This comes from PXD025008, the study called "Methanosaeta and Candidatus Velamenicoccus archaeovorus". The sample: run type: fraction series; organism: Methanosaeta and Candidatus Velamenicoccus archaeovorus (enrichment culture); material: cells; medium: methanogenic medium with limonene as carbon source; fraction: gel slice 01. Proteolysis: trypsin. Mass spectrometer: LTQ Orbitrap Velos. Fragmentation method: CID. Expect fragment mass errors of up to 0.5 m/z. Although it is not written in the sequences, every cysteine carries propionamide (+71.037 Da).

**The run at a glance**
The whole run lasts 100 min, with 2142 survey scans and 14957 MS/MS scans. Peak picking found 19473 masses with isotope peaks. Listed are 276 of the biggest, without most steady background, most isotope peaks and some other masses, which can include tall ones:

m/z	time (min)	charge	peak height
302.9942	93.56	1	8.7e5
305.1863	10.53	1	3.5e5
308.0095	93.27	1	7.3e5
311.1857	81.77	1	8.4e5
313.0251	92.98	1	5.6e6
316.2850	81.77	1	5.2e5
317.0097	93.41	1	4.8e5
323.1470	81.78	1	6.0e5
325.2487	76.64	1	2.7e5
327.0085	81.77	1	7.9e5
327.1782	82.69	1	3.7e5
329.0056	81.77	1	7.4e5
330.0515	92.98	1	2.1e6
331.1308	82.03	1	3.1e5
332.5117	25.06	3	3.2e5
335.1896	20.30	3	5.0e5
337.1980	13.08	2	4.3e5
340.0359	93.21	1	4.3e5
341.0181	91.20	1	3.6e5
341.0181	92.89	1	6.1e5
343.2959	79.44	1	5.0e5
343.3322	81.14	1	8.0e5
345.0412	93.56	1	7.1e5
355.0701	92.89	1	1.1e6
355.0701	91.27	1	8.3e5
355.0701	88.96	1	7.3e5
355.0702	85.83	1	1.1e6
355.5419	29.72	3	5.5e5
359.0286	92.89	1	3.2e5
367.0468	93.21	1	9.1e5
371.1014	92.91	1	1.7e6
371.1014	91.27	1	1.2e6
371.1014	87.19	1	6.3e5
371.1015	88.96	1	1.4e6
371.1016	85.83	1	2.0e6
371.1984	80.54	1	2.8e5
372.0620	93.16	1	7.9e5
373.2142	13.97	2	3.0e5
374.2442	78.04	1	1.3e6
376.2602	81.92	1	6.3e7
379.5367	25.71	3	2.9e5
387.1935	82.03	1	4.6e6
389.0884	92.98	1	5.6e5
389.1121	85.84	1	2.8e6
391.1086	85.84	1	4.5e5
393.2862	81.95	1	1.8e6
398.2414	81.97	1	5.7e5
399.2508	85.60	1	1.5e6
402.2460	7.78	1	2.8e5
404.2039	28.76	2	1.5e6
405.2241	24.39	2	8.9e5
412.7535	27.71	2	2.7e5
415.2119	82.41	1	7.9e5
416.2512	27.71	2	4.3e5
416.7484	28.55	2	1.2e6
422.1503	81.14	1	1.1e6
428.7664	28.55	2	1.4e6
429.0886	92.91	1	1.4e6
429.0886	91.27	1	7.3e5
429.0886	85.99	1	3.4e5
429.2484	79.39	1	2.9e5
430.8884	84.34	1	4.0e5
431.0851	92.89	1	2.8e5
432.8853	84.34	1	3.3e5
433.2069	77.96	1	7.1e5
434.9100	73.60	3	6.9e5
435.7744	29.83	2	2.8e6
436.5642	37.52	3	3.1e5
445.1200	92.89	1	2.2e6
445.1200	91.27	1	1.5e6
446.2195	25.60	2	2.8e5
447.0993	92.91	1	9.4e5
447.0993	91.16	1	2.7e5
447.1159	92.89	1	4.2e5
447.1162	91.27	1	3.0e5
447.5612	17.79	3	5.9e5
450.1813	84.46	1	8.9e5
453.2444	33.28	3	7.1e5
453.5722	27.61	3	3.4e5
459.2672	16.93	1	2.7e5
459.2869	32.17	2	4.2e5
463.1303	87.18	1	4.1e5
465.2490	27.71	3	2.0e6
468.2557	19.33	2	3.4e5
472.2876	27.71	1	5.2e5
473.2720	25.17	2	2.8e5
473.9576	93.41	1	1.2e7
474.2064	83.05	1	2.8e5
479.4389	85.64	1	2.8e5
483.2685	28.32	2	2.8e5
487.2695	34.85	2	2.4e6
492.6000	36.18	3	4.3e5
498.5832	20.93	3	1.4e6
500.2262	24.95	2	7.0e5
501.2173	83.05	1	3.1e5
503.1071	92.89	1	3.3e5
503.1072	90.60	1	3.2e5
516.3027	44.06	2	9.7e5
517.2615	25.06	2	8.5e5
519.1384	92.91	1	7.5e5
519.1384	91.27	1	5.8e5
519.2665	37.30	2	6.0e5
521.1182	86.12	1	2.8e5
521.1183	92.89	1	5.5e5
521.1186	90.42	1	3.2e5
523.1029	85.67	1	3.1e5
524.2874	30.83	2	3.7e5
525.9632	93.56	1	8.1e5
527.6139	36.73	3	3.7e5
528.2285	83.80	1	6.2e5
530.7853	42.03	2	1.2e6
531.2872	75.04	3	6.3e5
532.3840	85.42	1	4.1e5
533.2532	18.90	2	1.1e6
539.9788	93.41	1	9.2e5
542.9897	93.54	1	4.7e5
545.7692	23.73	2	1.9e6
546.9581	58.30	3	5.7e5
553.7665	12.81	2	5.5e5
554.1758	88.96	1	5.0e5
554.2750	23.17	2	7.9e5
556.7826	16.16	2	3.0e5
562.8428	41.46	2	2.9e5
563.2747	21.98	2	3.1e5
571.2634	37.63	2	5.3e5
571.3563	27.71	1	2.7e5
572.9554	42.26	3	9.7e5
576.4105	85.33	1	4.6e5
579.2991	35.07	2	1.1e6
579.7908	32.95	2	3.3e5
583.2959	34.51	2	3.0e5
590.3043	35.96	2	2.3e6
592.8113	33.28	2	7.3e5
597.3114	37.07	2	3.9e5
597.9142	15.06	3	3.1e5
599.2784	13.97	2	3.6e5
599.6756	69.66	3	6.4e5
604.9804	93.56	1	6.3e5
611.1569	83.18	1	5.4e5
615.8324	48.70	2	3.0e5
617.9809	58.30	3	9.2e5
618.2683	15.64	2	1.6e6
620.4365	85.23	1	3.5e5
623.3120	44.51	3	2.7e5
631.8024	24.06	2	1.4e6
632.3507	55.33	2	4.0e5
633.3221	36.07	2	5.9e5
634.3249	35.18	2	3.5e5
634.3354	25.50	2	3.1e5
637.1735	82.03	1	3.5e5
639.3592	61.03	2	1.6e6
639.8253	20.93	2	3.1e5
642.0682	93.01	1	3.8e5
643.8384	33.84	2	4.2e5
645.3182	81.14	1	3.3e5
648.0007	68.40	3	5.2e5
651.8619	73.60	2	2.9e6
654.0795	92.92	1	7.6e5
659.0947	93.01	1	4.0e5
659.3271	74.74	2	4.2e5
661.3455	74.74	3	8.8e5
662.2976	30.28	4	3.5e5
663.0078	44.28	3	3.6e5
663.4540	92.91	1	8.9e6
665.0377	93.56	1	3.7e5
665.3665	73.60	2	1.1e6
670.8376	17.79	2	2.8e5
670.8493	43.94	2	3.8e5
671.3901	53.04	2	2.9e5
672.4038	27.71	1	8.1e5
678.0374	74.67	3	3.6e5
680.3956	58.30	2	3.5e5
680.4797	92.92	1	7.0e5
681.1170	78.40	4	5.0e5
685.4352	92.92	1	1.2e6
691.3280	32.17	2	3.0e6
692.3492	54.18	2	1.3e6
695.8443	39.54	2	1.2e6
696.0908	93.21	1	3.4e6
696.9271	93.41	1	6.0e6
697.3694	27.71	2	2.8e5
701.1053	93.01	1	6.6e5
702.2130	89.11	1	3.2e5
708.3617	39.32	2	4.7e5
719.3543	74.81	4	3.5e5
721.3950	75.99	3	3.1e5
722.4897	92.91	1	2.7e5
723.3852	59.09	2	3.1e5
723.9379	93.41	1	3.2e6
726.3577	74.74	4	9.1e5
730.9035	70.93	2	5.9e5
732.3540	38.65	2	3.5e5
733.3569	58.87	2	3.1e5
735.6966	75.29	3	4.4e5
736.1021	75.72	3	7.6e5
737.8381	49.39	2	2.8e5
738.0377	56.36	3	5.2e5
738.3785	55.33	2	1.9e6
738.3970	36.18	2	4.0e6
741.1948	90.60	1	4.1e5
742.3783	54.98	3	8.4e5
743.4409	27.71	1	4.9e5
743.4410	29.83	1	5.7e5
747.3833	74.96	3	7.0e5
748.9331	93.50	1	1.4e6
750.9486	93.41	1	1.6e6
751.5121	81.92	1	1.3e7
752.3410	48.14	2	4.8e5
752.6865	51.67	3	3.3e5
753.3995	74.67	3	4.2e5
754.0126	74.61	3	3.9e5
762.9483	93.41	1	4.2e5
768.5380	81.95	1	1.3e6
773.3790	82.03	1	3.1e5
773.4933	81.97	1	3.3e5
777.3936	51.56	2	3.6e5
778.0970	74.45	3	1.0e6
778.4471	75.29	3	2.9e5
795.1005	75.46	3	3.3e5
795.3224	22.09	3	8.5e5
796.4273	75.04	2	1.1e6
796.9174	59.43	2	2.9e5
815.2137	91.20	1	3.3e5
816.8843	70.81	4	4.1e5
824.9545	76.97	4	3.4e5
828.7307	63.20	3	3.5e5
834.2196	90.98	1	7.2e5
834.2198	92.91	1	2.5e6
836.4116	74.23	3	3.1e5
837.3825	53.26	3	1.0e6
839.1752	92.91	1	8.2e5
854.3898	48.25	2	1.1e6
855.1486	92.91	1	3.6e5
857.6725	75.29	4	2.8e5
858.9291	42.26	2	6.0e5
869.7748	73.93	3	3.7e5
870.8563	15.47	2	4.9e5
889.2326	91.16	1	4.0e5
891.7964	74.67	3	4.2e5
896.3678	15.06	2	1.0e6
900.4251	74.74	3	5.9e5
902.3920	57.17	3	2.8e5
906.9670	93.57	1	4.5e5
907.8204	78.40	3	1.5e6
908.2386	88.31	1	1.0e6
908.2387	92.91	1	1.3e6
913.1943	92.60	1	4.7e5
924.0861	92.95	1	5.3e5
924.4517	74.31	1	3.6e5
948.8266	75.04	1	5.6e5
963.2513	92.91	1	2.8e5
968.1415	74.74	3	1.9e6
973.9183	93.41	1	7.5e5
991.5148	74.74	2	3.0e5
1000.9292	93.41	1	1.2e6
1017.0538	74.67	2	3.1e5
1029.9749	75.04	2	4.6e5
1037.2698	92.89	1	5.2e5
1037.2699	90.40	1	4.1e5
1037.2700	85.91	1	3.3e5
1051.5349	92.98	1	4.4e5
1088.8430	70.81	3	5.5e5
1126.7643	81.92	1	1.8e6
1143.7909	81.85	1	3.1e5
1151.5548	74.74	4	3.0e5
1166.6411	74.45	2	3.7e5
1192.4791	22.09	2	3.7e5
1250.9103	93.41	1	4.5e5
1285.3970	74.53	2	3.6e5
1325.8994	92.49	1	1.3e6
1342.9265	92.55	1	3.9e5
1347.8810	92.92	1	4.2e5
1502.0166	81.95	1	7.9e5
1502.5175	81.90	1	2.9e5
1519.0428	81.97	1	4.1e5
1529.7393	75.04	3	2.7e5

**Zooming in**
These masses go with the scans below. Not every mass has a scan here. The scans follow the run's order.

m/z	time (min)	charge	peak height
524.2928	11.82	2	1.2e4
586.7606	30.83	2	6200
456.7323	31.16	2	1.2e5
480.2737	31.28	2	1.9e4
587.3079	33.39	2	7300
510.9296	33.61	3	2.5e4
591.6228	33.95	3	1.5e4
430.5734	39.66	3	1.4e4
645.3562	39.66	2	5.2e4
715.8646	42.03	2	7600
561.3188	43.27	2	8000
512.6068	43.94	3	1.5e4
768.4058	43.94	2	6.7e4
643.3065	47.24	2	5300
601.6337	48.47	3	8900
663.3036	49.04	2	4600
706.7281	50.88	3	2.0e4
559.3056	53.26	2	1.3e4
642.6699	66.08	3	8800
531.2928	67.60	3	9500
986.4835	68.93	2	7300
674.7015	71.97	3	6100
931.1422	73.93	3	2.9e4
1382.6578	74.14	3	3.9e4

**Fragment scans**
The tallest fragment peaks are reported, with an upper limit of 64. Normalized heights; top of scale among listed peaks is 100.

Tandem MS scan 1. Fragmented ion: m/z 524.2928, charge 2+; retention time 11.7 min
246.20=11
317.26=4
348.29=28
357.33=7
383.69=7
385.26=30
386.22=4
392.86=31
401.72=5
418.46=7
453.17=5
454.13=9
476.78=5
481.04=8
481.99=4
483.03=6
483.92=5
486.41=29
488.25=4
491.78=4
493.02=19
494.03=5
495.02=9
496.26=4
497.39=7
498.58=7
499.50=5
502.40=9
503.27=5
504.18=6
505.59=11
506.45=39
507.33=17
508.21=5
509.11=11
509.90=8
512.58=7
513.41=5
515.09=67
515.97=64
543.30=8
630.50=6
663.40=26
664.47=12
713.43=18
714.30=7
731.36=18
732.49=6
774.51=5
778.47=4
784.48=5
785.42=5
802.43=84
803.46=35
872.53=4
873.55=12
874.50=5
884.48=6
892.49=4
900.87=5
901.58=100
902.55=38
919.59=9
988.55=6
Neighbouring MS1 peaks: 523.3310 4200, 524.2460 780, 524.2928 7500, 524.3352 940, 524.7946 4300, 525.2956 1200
Explained peaks: 246.20 (y2); 317.26 (y3); 357.33 (a3); 385.26 (b3); 386.22 (b3 M+1); 454.13 (b4-H2O); 488.25 (y5-NH3); 515.09 (prec-H2O++); 543.30 (b5); 663.40 (y7); 664.47 (y7 M+1); 713.43 (b7-H2O); 731.36 (b7); 732.49 (b7 M+1); 778.47 (y8); 784.48 (b8-H2O); 802.43 (b8); 803.46 (b8 M+1); 873.55 (a9 or y9-H2O); 884.48 (b9-NH3); 901.58 (b9); 902.55 (b9 M+1)
Match: RLDSASTAVK
ID confidence: secure, 99%

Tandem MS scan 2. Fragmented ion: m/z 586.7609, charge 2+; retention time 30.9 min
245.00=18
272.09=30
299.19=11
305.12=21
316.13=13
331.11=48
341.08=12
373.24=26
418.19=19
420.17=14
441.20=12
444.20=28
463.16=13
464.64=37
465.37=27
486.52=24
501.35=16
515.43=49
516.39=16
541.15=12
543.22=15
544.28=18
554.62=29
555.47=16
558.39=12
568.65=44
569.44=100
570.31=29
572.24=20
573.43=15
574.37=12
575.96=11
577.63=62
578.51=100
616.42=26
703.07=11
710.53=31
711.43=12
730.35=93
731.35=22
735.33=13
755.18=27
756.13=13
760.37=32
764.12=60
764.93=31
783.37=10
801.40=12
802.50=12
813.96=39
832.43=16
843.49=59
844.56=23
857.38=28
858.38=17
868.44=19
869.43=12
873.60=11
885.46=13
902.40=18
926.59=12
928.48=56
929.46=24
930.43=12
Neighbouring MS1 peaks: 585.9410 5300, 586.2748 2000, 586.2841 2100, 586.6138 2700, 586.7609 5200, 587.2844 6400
Explained peaks: 245.00 (b2); 305.12 (y3); 316.13 (b3); 418.19 (y4); 463.16 (b4); 464.64 (y8++); 577.63 (prec-H2O++); 710.53 (y6); 711.43 (y6 M+1); 755.18 (b6); 756.13 (b6 M+1); 857.38 (y7); 858.38 (y7 M+1); 868.44 (b7); 869.43 (b7 M+1); 928.48 (y8); 929.46 (y8 M+1)
Match: DEAM(+15.99)EYLSAK
ID confidence: secure, 98%

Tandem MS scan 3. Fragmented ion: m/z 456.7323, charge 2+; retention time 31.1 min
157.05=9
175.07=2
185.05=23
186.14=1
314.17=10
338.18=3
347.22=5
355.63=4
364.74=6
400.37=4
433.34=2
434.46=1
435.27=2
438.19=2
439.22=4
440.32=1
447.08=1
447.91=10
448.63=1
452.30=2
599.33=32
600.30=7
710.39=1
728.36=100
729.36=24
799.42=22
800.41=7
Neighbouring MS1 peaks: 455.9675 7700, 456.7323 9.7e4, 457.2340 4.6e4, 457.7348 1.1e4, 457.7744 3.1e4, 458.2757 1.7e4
Explained peaks: 157.05 (a2 or y1-H2O); 175.07 (y1); 185.05 (b2); 314.17 (b3); 338.18 (y2); 355.63 (y5-H2O++); 364.74 (y5++); 400.37 (y6++); 433.34 (a4); 435.27 (y3-NH3); 447.91 (prec-H2O++); 452.30 (y3); 599.33 (y4); 600.30 (y4 M+1); 728.36 (y5); 729.36 (y5 M+1); 799.42 (y6); 800.41 (y6 M+1)
Match: IAEFNYR
ID confidence: secure, 99%

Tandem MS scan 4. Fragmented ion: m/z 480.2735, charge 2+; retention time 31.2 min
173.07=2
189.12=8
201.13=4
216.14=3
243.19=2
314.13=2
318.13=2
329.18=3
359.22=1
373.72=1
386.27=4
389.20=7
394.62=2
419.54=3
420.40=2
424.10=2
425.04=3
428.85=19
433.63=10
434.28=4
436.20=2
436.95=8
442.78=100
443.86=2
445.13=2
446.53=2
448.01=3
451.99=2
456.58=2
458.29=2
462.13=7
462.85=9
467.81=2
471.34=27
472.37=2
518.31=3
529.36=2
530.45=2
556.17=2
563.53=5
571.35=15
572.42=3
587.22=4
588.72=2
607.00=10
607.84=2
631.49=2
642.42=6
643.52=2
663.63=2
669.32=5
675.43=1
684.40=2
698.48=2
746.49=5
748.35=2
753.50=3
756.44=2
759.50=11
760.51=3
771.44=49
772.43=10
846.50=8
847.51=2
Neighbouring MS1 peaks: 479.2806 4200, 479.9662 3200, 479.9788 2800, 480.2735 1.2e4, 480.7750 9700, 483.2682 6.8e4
Explained peaks: 173.07 (a2); 189.12 (y2); 201.13 (b2); 318.13 (y3); 329.18 (b3); 389.20 (y4); 442.78 (b8++); 471.34 (prec-H2O++); 518.31 (y5); 571.35 (b5); 572.42 (b5 M+1); 631.49 (y6); 642.42 (b6); 643.52 (b6 M+1); 753.50 (b7-H2O); 759.50 (y7); 760.51 (y7 M+1); 771.44 (b7); 772.43 (b7 M+1); 846.50 (y8); 847.51 (y8 M+1)
Match: ISKIEAELG
ID confidence: secure, 99%

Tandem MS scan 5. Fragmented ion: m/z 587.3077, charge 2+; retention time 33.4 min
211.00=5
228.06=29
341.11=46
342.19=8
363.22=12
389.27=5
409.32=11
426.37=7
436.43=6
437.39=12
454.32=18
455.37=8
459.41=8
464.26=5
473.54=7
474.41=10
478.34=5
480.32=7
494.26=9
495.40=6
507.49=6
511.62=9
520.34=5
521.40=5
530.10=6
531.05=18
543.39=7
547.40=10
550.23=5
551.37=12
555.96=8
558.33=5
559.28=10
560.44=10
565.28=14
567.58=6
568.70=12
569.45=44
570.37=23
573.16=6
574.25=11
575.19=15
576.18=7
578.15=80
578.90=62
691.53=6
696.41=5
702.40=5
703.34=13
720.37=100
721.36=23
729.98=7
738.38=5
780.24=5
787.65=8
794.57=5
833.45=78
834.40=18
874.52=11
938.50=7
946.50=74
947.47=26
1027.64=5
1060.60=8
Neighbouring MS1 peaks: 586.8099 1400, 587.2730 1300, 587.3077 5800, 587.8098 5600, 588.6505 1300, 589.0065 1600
Explained peaks: 211.00 (b2-NH3); 228.06 (b2); 341.11 (b3); 363.22 (y3); 426.37 (a4); 436.43 (b4-H2O); 437.39 (b4-NH3); 454.32 (b4); 478.34 (y4); 531.05 (y9++); 565.28 (b5-NH3); 574.25 (y5-H2O); 578.15 (prec-H2O++); 696.41 (b6); 702.40 (y6-H2O); 703.34 (y6-NH3); 720.37 (y6); 721.36 (y6 M+1); 794.57 (b7-NH3); 833.45 (y7); 834.40 (y7 M+1); 946.50 (y8); 947.47 (y8 M+1); 1027.64 (b9); 1060.60 (y9)
Match: INLLQNDSEK
ID confidence: secure, 99%

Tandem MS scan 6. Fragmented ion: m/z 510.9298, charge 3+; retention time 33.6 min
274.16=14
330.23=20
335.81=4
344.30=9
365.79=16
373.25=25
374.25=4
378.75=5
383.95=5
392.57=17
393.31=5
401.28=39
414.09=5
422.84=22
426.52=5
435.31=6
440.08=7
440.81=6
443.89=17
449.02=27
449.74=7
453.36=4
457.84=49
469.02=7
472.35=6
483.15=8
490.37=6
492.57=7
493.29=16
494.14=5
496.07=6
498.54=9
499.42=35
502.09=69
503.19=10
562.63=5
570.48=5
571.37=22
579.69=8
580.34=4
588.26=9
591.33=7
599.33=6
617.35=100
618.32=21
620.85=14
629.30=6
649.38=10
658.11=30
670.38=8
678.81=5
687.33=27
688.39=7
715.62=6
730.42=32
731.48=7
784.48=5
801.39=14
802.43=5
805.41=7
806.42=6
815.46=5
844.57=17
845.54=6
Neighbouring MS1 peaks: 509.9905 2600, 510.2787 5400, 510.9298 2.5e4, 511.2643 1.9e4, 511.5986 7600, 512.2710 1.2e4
Explained peaks: 274.16 (y2); 344.30 (b6++); 365.79 (y6++); 373.25 (y3); 374.25 (y3 M+1); 401.28 (b7++); 422.84 (y7++); 457.84 (b8++); 472.35 (y8++); 588.26 (b5); 599.33 (y5-H2O); 617.35 (y5); 618.32 (y5 M+1); 629.30 (b11++); 658.11 (y11++); 678.81 (b12++); 687.33 (b6); 688.39 (b6 M+1); 730.42 (y6); 731.48 (y6 M+1); 801.39 (b7); 802.43 (b7 M+1); 844.57 (y7); 845.54 (y7 M+1)
Match: TDKENVNLDEVVR
ID confidence: secure, 99%

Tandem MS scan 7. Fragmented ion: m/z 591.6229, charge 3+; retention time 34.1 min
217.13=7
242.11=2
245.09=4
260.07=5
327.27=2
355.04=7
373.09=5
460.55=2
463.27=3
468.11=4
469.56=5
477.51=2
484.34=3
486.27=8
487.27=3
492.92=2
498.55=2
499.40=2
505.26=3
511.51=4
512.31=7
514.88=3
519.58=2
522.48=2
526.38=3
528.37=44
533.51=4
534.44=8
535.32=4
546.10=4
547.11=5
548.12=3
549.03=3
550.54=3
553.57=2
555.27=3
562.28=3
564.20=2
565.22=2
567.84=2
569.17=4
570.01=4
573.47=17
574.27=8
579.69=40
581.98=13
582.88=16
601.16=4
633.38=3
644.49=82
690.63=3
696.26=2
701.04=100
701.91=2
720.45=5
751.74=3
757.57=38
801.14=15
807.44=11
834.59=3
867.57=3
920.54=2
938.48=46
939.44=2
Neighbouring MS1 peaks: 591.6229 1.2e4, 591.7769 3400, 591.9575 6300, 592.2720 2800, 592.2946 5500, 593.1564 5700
Explained peaks: 242.11 (b3-H2O); 260.07 (b3); 486.27 (b5); 487.27 (b5 M+1); 514.88 (y9++); 569.17 (y5); 573.47 (b6); 644.49 (y12++); 701.04 (y13++); 757.57 (y14++); 801.14 (y15++)
Match: DGSLISTATTEKDGSYK
ID confidence: secure, 99%

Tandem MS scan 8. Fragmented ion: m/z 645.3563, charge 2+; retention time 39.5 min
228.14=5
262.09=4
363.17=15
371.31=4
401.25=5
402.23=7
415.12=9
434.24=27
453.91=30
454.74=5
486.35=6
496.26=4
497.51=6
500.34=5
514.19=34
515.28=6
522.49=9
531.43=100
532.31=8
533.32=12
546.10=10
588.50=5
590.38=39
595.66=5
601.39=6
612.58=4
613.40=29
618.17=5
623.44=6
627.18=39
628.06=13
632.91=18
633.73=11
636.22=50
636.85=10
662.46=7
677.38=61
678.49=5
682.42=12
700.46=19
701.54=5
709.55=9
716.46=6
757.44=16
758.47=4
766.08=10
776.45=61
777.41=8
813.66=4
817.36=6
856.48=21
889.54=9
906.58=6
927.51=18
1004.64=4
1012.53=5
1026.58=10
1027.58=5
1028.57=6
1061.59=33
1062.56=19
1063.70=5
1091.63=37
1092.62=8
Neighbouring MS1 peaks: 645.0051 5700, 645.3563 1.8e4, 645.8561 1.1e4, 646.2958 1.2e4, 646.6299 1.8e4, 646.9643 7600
Explained peaks: 262.09 (y2); 363.17 (y3); 401.25 (b4); 434.24 (y4); 486.35 (a5); 496.26 (b5-H2O); 514.19 (b5); 533.32 (y5); 590.38 (y6); 613.40 (b6); 636.22 (prec-H2O++); 677.38 (y7); 678.49 (y7 M+1); 682.42 (b7-H2O); 700.46 (b7); 701.54 (b7 M+1); 757.44 (b8); 776.45 (y8); 777.41 (y8 M+1); 856.48 (b9); 889.54 (y9); 927.51 (b10); 1004.64 (y10); 1028.57 (b11); 1091.63 (y11); 1092.62 (y11 M+1)
Match: VVSDIVSGVATSR
ID confidence: secure, 99%

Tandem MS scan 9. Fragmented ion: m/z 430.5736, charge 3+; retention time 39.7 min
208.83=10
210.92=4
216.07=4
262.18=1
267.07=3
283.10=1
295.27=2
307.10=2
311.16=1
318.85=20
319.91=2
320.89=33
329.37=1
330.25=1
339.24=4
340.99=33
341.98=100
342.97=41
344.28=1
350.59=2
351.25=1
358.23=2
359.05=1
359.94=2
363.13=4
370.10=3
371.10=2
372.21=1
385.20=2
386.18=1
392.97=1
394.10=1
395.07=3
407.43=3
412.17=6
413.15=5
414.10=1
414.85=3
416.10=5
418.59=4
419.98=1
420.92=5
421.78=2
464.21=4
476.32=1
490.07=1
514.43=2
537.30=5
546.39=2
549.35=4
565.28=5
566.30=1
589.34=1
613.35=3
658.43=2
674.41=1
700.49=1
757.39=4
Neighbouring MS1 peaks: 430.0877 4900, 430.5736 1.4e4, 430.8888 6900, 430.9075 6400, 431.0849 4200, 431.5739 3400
The same neutral mass as scan 8, in a different charge state and at about the same time. Recurring here: that scan's b6, b8 and y3.
Explained peaks: 208.83 (y4-H2O++); 339.24 (y7++); 341.98 (b7-H2O++); 363.13 (y3); 464.21 (b10++); 546.39 (y11++); 613.35 (b6); 757.39 (b8)
Match: VVSDIVSGVATSR
ID confidence: probable, 90%

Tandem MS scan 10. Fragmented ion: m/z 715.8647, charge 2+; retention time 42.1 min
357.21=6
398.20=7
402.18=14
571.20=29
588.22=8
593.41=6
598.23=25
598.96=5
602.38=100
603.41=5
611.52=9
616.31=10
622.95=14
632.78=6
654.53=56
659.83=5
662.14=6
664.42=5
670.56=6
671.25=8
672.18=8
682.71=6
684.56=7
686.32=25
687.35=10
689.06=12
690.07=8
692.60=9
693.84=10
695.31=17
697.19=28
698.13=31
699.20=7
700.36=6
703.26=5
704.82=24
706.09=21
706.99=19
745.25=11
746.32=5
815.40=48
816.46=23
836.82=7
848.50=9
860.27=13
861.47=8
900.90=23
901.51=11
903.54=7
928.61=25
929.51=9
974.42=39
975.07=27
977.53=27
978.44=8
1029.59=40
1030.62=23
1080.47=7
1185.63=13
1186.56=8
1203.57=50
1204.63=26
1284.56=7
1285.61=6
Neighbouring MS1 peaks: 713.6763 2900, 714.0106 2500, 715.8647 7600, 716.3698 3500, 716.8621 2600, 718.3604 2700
Explained peaks: 357.21 (y3-H2O); 402.18 (b3); 571.20 (y5); 588.22 (a5); 598.23 (b5-H2O); 602.38 (y10++); 616.31 (b5); 686.32 (y6); 687.35 (y6 M+1); 745.25 (b6); 746.32 (b6 M+1); 815.40 (y7); 816.46 (y7 M+1); 860.27 (b7); 861.47 (b7 M+1); 928.61 (y8); 929.51 (y8 M+1); 1029.59 (y9); 1030.62 (y9 M+1); 1185.63 (b10 or y10-H2O); 1203.57 (y10); 1204.63 (y10 M+1); 1284.56 (b11); 1285.61 (b11 M+1)
Match: NICTIEDPVEVK
ID confidence: secure, 99%

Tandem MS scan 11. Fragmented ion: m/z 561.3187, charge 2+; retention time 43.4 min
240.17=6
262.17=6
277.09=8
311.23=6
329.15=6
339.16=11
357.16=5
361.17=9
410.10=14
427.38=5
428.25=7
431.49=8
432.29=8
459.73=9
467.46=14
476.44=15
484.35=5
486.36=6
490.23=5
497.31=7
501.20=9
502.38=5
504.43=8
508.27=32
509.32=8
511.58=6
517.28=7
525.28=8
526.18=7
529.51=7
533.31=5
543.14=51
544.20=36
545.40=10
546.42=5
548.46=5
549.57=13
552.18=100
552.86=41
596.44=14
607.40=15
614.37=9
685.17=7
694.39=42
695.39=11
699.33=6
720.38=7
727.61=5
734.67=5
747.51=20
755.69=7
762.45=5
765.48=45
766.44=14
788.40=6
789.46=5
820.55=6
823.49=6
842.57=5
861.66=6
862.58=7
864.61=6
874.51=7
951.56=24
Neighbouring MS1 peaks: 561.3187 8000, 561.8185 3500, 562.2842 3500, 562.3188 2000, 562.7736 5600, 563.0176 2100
Explained peaks: 240.17 (b3-H2O); 262.17 (y2); 329.15 (a4); 339.16 (b4-H2O); 357.16 (b4); 361.17 (y3); 428.25 (b5); 467.46 (y9-H2O++); 476.44 (y9++); 490.23 (y4-H2O); 497.31 (b6-H2O); 508.27 (y4); 509.32 (y4 M+1); 552.18 (prec-H2O++); 596.44 (b7-H2O); 607.40 (y5); 614.37 (b7); 694.39 (y6); 695.39 (y6 M+1); 747.51 (y7-H2O); 765.48 (y7); 766.44 (y7 M+1); 842.57 (b9-H2O); 864.61 (y8); 951.56 (y9)
Match: VASVASVFVSR
ID confidence: secure, 99%

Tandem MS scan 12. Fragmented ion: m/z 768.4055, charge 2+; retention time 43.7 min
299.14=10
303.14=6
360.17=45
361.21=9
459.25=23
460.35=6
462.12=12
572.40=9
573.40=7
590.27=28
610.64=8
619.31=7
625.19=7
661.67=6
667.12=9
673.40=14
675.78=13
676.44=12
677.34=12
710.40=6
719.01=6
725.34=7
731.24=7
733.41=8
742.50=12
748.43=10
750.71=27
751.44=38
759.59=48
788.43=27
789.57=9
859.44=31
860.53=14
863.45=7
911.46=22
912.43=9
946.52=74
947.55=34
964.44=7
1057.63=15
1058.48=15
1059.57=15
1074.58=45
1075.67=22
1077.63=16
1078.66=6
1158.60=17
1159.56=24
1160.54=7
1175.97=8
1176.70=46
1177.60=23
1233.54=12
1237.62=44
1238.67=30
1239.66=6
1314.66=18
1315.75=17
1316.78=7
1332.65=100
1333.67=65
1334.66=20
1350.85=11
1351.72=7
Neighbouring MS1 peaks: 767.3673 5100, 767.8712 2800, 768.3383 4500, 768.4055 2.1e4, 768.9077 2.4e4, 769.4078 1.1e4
Explained peaks: 299.14 (b3); 303.14 (y3); 360.17 (y4); 361.21 (y4 M+1); 459.25 (y5); 460.35 (y5 M+1); 462.12 (b4); 572.40 (y6); 590.27 (b5); 619.31 (y12++); 673.40 (y7); 675.78 (y13++); 677.34 (b6); 731.24 (b7-NH3); 748.43 (b7); 759.59 (prec-H2O++); 788.43 (y8); 789.57 (y8 M+1); 859.44 (y9); 860.53 (y9 M+1); 863.45 (b8); 946.52 (y10); 947.55 (y10 M+1); 964.44 (b9); 1057.63 (y11-NH3); 1059.57 (b10-H2O); 1074.58 (y11); 1075.67 (y11 M+1); 1077.63 (b10); 1078.66 (b10 M+1); 1158.60 (b11-H2O); 1159.56 (b11-NH3); 1160.54 (b11-NH3 M+1); 1176.70 (b11); 1177.60 (b11 M+1); 1233.54 (b12); 1237.62 (y12); 1238.67 (y12 M+1); 1314.66 (b13-H2O); 1315.75 (b13-H2O M+1); 1332.65 (b13); 1333.67 (b13 M+1); 1350.85 (y13); 1351.72 (y13 M+1)
Match: GQIYQSADTLVGVGK
ID confidence: secure, 99%

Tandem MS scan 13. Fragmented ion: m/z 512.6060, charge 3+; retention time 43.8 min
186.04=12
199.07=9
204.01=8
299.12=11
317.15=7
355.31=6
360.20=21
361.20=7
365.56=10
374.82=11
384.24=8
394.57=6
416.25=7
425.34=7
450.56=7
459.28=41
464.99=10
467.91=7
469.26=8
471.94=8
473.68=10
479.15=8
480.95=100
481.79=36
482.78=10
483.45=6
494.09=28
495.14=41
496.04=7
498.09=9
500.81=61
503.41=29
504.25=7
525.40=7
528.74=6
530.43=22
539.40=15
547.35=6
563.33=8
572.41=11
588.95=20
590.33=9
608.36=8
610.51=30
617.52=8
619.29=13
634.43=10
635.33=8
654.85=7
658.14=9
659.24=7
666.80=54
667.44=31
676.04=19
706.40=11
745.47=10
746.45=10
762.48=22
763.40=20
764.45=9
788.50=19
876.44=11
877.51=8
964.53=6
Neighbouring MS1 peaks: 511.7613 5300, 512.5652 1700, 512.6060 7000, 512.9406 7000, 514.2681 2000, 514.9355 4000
The same neutral mass as scan 12, at another charge and at about the same time. The peaks in common include that scan's b5, b9, y4, y5, y6, y8, y12++ and y13++.
Explained peaks: 186.04 (b2); 204.01 (y2); 299.12 (b3); 360.20 (y4); 361.20 (y4 M+1); 374.82 (b7++); 459.28 (y5); 473.68 (y10++ or b9-H2O++); 528.74 (y11-H2O++); 530.43 (b10-H2O++); 539.40 (b10++); 572.41 (y6); 588.95 (b11++); 590.33 (b5); 608.36 (b12-H2O++); 610.51 (y12-H2O++); 617.52 (b12++); 619.29 (y12++); 666.80 (b13++); 676.04 (y13++); 788.50 (y8); 964.53 (b9)
Match: GQIYQSADTLVGVGK
ID confidence: secure, 99%

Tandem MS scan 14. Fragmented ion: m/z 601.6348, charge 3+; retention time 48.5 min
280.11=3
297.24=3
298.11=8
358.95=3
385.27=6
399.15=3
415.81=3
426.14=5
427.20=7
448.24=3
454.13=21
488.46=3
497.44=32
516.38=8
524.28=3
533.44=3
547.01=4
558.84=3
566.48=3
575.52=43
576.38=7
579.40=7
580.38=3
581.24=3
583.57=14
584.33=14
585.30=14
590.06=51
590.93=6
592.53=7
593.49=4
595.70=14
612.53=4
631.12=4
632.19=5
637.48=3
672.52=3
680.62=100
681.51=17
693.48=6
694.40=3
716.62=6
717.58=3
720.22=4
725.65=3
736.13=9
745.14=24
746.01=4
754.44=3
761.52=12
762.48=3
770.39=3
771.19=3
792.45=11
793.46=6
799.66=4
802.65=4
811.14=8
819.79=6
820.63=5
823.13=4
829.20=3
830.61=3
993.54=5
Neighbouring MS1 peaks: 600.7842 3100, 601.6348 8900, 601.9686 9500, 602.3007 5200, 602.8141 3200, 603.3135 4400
Explained peaks: 298.11 (b2-NH3); 426.14 (b3-H2O); 448.24 (y4); 454.13 (y12+++); 497.44 (y8++); 575.52 (y10++); 579.40 (y5); 580.38 (y5 M+1); 595.70 (prec-H2O+++); 680.62 (y12++); 736.13 (y13-H2O++); 745.14 (y13++); 792.45 (b7-H2O); 793.46 (b7-H2O M+1); 993.54 (y8)
Match: QWEPIGVYNHMTTVK
ID confidence: secure, 99%

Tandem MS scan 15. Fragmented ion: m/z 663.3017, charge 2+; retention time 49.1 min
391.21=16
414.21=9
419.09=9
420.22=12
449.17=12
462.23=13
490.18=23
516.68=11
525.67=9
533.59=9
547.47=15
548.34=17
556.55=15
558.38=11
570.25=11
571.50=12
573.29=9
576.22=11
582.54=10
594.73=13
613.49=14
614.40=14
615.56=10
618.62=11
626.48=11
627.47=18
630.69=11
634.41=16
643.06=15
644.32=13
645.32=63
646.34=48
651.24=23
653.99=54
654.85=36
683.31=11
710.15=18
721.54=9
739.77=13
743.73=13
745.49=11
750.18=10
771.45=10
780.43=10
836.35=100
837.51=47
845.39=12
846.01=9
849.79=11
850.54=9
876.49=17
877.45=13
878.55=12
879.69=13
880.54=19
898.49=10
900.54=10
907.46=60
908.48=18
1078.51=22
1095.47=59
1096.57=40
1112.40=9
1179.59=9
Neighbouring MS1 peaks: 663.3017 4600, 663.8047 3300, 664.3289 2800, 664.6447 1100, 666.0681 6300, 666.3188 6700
Explained peaks: 391.21 (a4); 419.09 (b4); 462.23 (a5); 490.18 (b5); 548.34 (y10++); 576.22 (y5); 653.99 (prec-H2O++); 750.18 (b7); 836.35 (y7); 837.51 (y7 M+1); 907.46 (y8); 908.48 (y8 M+1); 1095.47 (y10); 1096.57 (y10 M+1); 1179.59 (b11)
Match: VMGMAPYGDAWK
ID confidence: secure, 99%

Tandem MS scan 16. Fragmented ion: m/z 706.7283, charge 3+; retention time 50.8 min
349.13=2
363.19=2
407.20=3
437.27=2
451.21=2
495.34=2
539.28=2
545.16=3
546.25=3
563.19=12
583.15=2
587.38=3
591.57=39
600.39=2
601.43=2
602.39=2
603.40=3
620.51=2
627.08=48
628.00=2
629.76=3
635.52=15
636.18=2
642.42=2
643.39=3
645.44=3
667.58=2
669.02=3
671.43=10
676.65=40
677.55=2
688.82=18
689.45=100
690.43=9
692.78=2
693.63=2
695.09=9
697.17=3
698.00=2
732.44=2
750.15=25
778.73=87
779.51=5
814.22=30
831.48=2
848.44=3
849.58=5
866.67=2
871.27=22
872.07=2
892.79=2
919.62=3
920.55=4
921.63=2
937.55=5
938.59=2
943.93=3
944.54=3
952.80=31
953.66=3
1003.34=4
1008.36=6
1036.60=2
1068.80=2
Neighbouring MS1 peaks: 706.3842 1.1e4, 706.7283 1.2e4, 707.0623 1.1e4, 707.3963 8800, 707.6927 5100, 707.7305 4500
Explained peaks: 563.19 (b5 or y10++); 591.57 (y11++); 627.08 (y12++); 635.52 (y18+++); 676.65 (y13++); 750.15 (y14++); 778.73 (y15++); 814.22 (y16++); 848.44 (b8-H2O); 871.27 (y17++); 920.55 (b9-NH3); 921.63 (b9-NH3 M+1); 937.55 (b9); 938.59 (b9 M+1); 952.80 (y18++)
Match: LTYNAGFVAGPNLSIKPTVR
ID confidence: secure, 99%

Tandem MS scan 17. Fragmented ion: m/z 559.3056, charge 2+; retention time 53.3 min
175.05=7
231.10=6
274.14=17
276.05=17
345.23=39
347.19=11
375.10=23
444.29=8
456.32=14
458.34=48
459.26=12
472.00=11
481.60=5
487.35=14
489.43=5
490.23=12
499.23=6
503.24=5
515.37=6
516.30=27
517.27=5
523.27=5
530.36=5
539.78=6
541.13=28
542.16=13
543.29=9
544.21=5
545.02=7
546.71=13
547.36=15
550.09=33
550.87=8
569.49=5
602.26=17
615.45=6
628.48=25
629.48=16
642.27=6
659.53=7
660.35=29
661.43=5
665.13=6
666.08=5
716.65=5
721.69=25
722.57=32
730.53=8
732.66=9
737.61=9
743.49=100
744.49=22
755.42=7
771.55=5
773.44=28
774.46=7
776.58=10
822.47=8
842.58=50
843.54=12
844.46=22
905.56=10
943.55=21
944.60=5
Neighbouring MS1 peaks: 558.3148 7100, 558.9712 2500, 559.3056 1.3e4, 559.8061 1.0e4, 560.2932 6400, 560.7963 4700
Explained peaks: 175.05 (y1); 274.14 (y2); 276.05 (b3); 345.23 (y3); 347.19 (a4); 375.10 (b4); 458.34 (y4); 459.26 (y4 M+1); 487.35 (y9++); 490.23 (b5); 550.09 (prec-H2O++); 628.48 (y6); 642.27 (b7-H2O); 660.35 (b7); 661.43 (b7 M+1); 743.49 (y7); 744.49 (y7 M+1); 755.42 (b8-H2O); 773.44 (b8); 774.46 (b8 M+1); 842.58 (y8); 843.54 (y8 M+1); 844.46 (b9); 943.55 (b10); 944.60 (b10 M+1)
Match: SGMVDAVLAVR
ID confidence: secure, 99%

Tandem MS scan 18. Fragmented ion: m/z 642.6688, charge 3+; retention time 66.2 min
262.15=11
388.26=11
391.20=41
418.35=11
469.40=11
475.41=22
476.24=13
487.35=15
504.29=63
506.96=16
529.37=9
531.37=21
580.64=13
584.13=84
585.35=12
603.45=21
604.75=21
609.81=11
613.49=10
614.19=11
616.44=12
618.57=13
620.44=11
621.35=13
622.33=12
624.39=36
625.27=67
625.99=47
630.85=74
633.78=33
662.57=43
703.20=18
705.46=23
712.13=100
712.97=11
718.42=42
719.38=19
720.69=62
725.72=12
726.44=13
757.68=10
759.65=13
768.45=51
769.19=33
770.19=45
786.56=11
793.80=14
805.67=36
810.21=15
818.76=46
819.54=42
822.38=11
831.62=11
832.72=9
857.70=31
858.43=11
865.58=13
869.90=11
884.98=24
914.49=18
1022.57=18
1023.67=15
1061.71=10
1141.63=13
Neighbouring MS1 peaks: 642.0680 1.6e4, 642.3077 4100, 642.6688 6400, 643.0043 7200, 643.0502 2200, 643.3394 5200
Explained peaks: 388.26 (b5); 391.20 (y3); 487.35 (b6); 504.29 (y4); 506.96 (y8++); 531.37 (b11++); 603.45 (y5); 604.75 (b12++); 662.57 (b13++); 712.13 (b14++); 718.42 (y6); 719.38 (y6 M+1); 720.69 (y12++); 759.65 (b15-H2O++); 768.45 (b15++); 770.19 (y13++); 805.67 (y14++); 818.76 (b16++); 865.58 (y7); 914.49 (b10); 1061.71 (b11); 1141.63 (y9)
Match: ASSAAVGKIEFFDVLTDR
ID confidence: secure, 99%

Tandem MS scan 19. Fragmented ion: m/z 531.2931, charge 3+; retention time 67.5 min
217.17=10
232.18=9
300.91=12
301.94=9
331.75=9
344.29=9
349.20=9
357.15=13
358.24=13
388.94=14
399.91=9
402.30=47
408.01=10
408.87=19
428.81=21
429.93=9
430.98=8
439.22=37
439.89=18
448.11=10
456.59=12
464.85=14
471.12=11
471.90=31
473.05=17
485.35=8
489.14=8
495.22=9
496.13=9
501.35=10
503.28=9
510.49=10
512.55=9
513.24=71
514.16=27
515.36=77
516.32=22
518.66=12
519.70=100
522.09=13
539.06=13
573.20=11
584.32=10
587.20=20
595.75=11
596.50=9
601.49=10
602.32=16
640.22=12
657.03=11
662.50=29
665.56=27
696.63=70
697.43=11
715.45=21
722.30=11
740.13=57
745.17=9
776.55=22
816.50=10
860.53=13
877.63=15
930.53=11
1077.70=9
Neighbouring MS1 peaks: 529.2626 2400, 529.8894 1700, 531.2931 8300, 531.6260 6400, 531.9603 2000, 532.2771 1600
Explained peaks: 217.17 (a2); 331.75 (y5++); 358.24 (b6++); 388.94 (y6++); 399.91 (b7-H2O++); 402.30 (y3); 408.87 (b7++); 439.22 (y7++); 501.35 (b4); 515.36 (y4); 516.32 (y4 M+1); 584.32 (b5-H2O); 602.32 (b5); 662.50 (y5); 715.45 (b6); 776.55 (y6); 816.50 (b7); 860.53 (y7-NH3); 877.63 (y7); 930.53 (b8)
Match: MLQQTLTNFINLR
ID confidence: secure, 99%

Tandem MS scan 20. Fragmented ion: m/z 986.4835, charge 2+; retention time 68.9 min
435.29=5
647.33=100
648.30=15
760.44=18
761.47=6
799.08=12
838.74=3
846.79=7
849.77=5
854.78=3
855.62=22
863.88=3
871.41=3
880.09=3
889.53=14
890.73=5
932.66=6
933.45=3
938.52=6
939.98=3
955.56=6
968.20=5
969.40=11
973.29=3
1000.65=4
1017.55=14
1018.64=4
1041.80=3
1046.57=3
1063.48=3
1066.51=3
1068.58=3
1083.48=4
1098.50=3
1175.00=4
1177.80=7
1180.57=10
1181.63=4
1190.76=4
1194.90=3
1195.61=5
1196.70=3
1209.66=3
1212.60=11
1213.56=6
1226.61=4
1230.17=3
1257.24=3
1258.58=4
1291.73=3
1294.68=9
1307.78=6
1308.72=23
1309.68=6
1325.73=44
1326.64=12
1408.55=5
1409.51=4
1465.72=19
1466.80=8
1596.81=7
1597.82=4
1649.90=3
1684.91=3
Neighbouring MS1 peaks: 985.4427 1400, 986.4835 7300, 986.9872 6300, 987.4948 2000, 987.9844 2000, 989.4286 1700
Explained peaks: 435.29 (y3); 647.33 (y5); 648.30 (y5 M+1); 760.44 (y6); 761.47 (y6 M+1); 799.08 (y13++); 855.62 (y14++); 871.41 (y7-H2O); 889.53 (y7); 890.73 (y7 M+1); 938.52 (b8-NH3); 955.56 (b8); 1017.55 (y8); 1018.64 (y8 M+1); 1066.51 (b9-NH3); 1083.48 (b9); 1180.57 (y9); 1181.63 (y9 M+1); 1195.61 (b10-NH3); 1196.70 (b10-NH3 M+1); 1212.60 (b10); 1213.56 (b10 M+1); 1294.68 (y10); 1307.78 (b11-H2O); 1308.72 (b11-NH3); 1309.68 (b11-NH3 M+1); 1325.73 (b11); 1326.64 (b11 M+1); 1465.72 (y12); 1466.80 (y12 M+1); 1596.81 (y13); 1597.82 (y13 M+1); 1684.91 (b14)
Match: YVIMGNNYQELPDFIR
ID confidence: secure, 99%

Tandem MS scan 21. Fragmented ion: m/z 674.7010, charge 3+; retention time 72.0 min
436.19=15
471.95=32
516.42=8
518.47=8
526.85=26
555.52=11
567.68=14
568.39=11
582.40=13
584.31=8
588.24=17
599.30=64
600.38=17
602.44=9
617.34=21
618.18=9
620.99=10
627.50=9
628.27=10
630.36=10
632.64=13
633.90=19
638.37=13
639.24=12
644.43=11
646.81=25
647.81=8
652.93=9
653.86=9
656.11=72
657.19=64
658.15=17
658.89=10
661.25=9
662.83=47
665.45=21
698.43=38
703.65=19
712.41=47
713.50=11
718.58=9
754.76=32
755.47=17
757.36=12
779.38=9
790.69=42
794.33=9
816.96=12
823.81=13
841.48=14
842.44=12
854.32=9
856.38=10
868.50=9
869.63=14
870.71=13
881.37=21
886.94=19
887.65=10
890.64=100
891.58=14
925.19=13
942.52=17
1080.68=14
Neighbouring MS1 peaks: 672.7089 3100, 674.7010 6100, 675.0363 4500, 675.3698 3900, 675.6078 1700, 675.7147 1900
Explained peaks: 436.19 (y3); 471.95 (y7++); 599.30 (y4); 600.38 (y4 M+1); 656.11 (b12++); 698.43 (y11++); 712.41 (y5); 713.50 (y5 M+1); 754.76 (y12++); 755.47 (b7); 790.69 (y13++); 841.48 (y6); 890.64 (y15++); 942.52 (y7); 1080.68 (b10)
Match: LESLALKDPLTEIYNFR
ID confidence: secure, 99%

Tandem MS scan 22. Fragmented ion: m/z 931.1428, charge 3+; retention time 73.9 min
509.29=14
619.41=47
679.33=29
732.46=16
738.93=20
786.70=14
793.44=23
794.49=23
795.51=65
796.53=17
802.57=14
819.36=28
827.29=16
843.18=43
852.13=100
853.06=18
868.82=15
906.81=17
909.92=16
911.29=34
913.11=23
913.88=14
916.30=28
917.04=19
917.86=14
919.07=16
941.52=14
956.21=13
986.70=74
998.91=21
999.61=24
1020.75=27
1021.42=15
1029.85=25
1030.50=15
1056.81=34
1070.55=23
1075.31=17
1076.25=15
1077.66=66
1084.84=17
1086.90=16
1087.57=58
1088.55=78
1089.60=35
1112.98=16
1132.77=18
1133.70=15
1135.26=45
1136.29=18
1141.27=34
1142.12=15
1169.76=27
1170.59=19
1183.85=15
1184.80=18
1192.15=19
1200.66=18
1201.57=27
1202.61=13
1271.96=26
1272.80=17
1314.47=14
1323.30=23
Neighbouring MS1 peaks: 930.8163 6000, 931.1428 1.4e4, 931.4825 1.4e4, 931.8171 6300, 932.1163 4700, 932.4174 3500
Explained peaks: 509.29 (y5); 679.33 (y7); 738.93 (b13++); 794.49 (y8); 795.51 (b14++); 843.18 (b15-H2O++); 852.13 (b15++); 941.52 (y9); 998.91 (b17++); 1056.81 (b18++); 1070.55 (y10-H2O); 1088.55 (y10); 1089.60 (y10 M+1); 1201.57 (y11); 1202.61 (y11 M+1)
Match: VETYRPIESTGQDLIFFN(+0.98)GLGGFTK via the M+1 peak
ID confidence: favoured, 75%
Alternative assignments: VETYRPIESTGQDLIFFNGLGGFTK via the M+2 peak (outside chance, 15%)

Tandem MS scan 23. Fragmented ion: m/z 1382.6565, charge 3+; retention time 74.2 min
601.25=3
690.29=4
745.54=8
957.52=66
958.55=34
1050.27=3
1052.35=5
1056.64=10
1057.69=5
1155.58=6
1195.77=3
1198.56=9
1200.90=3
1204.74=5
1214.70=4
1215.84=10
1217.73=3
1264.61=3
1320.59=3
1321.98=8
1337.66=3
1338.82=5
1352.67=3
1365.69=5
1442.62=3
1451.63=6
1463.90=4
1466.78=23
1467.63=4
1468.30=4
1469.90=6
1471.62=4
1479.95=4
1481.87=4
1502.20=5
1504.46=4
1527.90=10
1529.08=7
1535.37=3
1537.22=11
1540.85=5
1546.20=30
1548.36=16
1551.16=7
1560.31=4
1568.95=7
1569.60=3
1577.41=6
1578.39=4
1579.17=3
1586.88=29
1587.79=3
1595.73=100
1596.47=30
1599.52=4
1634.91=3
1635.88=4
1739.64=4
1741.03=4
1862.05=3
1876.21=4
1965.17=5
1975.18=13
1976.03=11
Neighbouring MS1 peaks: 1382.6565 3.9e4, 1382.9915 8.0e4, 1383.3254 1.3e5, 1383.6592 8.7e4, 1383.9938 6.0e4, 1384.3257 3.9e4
Explained peaks: 745.54 (y7); 957.52 (y9); 958.55 (y9 M+1); 1056.64 (y10); 1057.69 (y10 M+1); 1204.74 (y22++); 1214.70 (b11); 1338.82 (y12-NH3); 1442.62 (y13); 1466.78 (y27++); 1546.20 (b28++); 1548.36 (y28++); 1595.73 (b29++); 1965.17 (b36++)
Match: IQYSTDNGATYPNTIVSNLN(+0.98)NTGTYSWLVPDNPSQTAK
ID confidence: outside chance, 10%
Alternative assignments: IQYSTDNGATYPNTIVSNLNN(+0.98)TGTYSWLVPDNPSQTAK (outside chance, 10%); IQYSTDNGATYPN(+0.98)TIVSNLNNTGTYSWLVPDNPSQTAK (outside chance, 10%); IQYSTDNGATYPNTIVSN(+0.98)LNNTGTYSWLVPDNPSQTAK (outside chance, 10%)

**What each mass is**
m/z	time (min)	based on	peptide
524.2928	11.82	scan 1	RLDSASTAVK
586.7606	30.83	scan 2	DEAM(+15.99)EYLSAK
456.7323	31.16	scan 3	IAEFNYR
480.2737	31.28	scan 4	ISKIEAELG
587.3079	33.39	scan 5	INLLQNDSEK
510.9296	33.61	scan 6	TDKENVNLDEVVR
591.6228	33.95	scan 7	DGSLISTATTEKDGSYK
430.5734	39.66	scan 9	VVSDIVSGVATSR
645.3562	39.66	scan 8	VVSDIVSGVATSR
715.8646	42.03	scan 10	NICTIEDPVEVK
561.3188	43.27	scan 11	VASVASVFVSR
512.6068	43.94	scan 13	GQIYQSADTLVGVGK
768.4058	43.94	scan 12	GQIYQSADTLVGVGK
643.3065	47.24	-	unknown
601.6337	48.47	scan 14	QWEPIGVYNHMTTVK
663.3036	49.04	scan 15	VMGMAPYGDAWK
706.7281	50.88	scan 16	LTYNAGFVAGPNLSIKPTVR
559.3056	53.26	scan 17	SGMVDAVLAVR
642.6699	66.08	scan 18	ASSAAVGKIEFFDVLTDR
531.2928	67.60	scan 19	MLQQTLTNFINLR
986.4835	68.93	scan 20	YVIMGNNYQELPDFIR
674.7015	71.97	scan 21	LESLALKDPLTEIYNFR
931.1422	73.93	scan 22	VETYRPIESTGQDLIFFN(+0.98)GLGGFTK via the M+1 peak (uncertain)
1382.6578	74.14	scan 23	IQYSTDNGATYPNTIVSNLN(+0.98)NTGTYSWLVPDNPSQTAK (only a guess)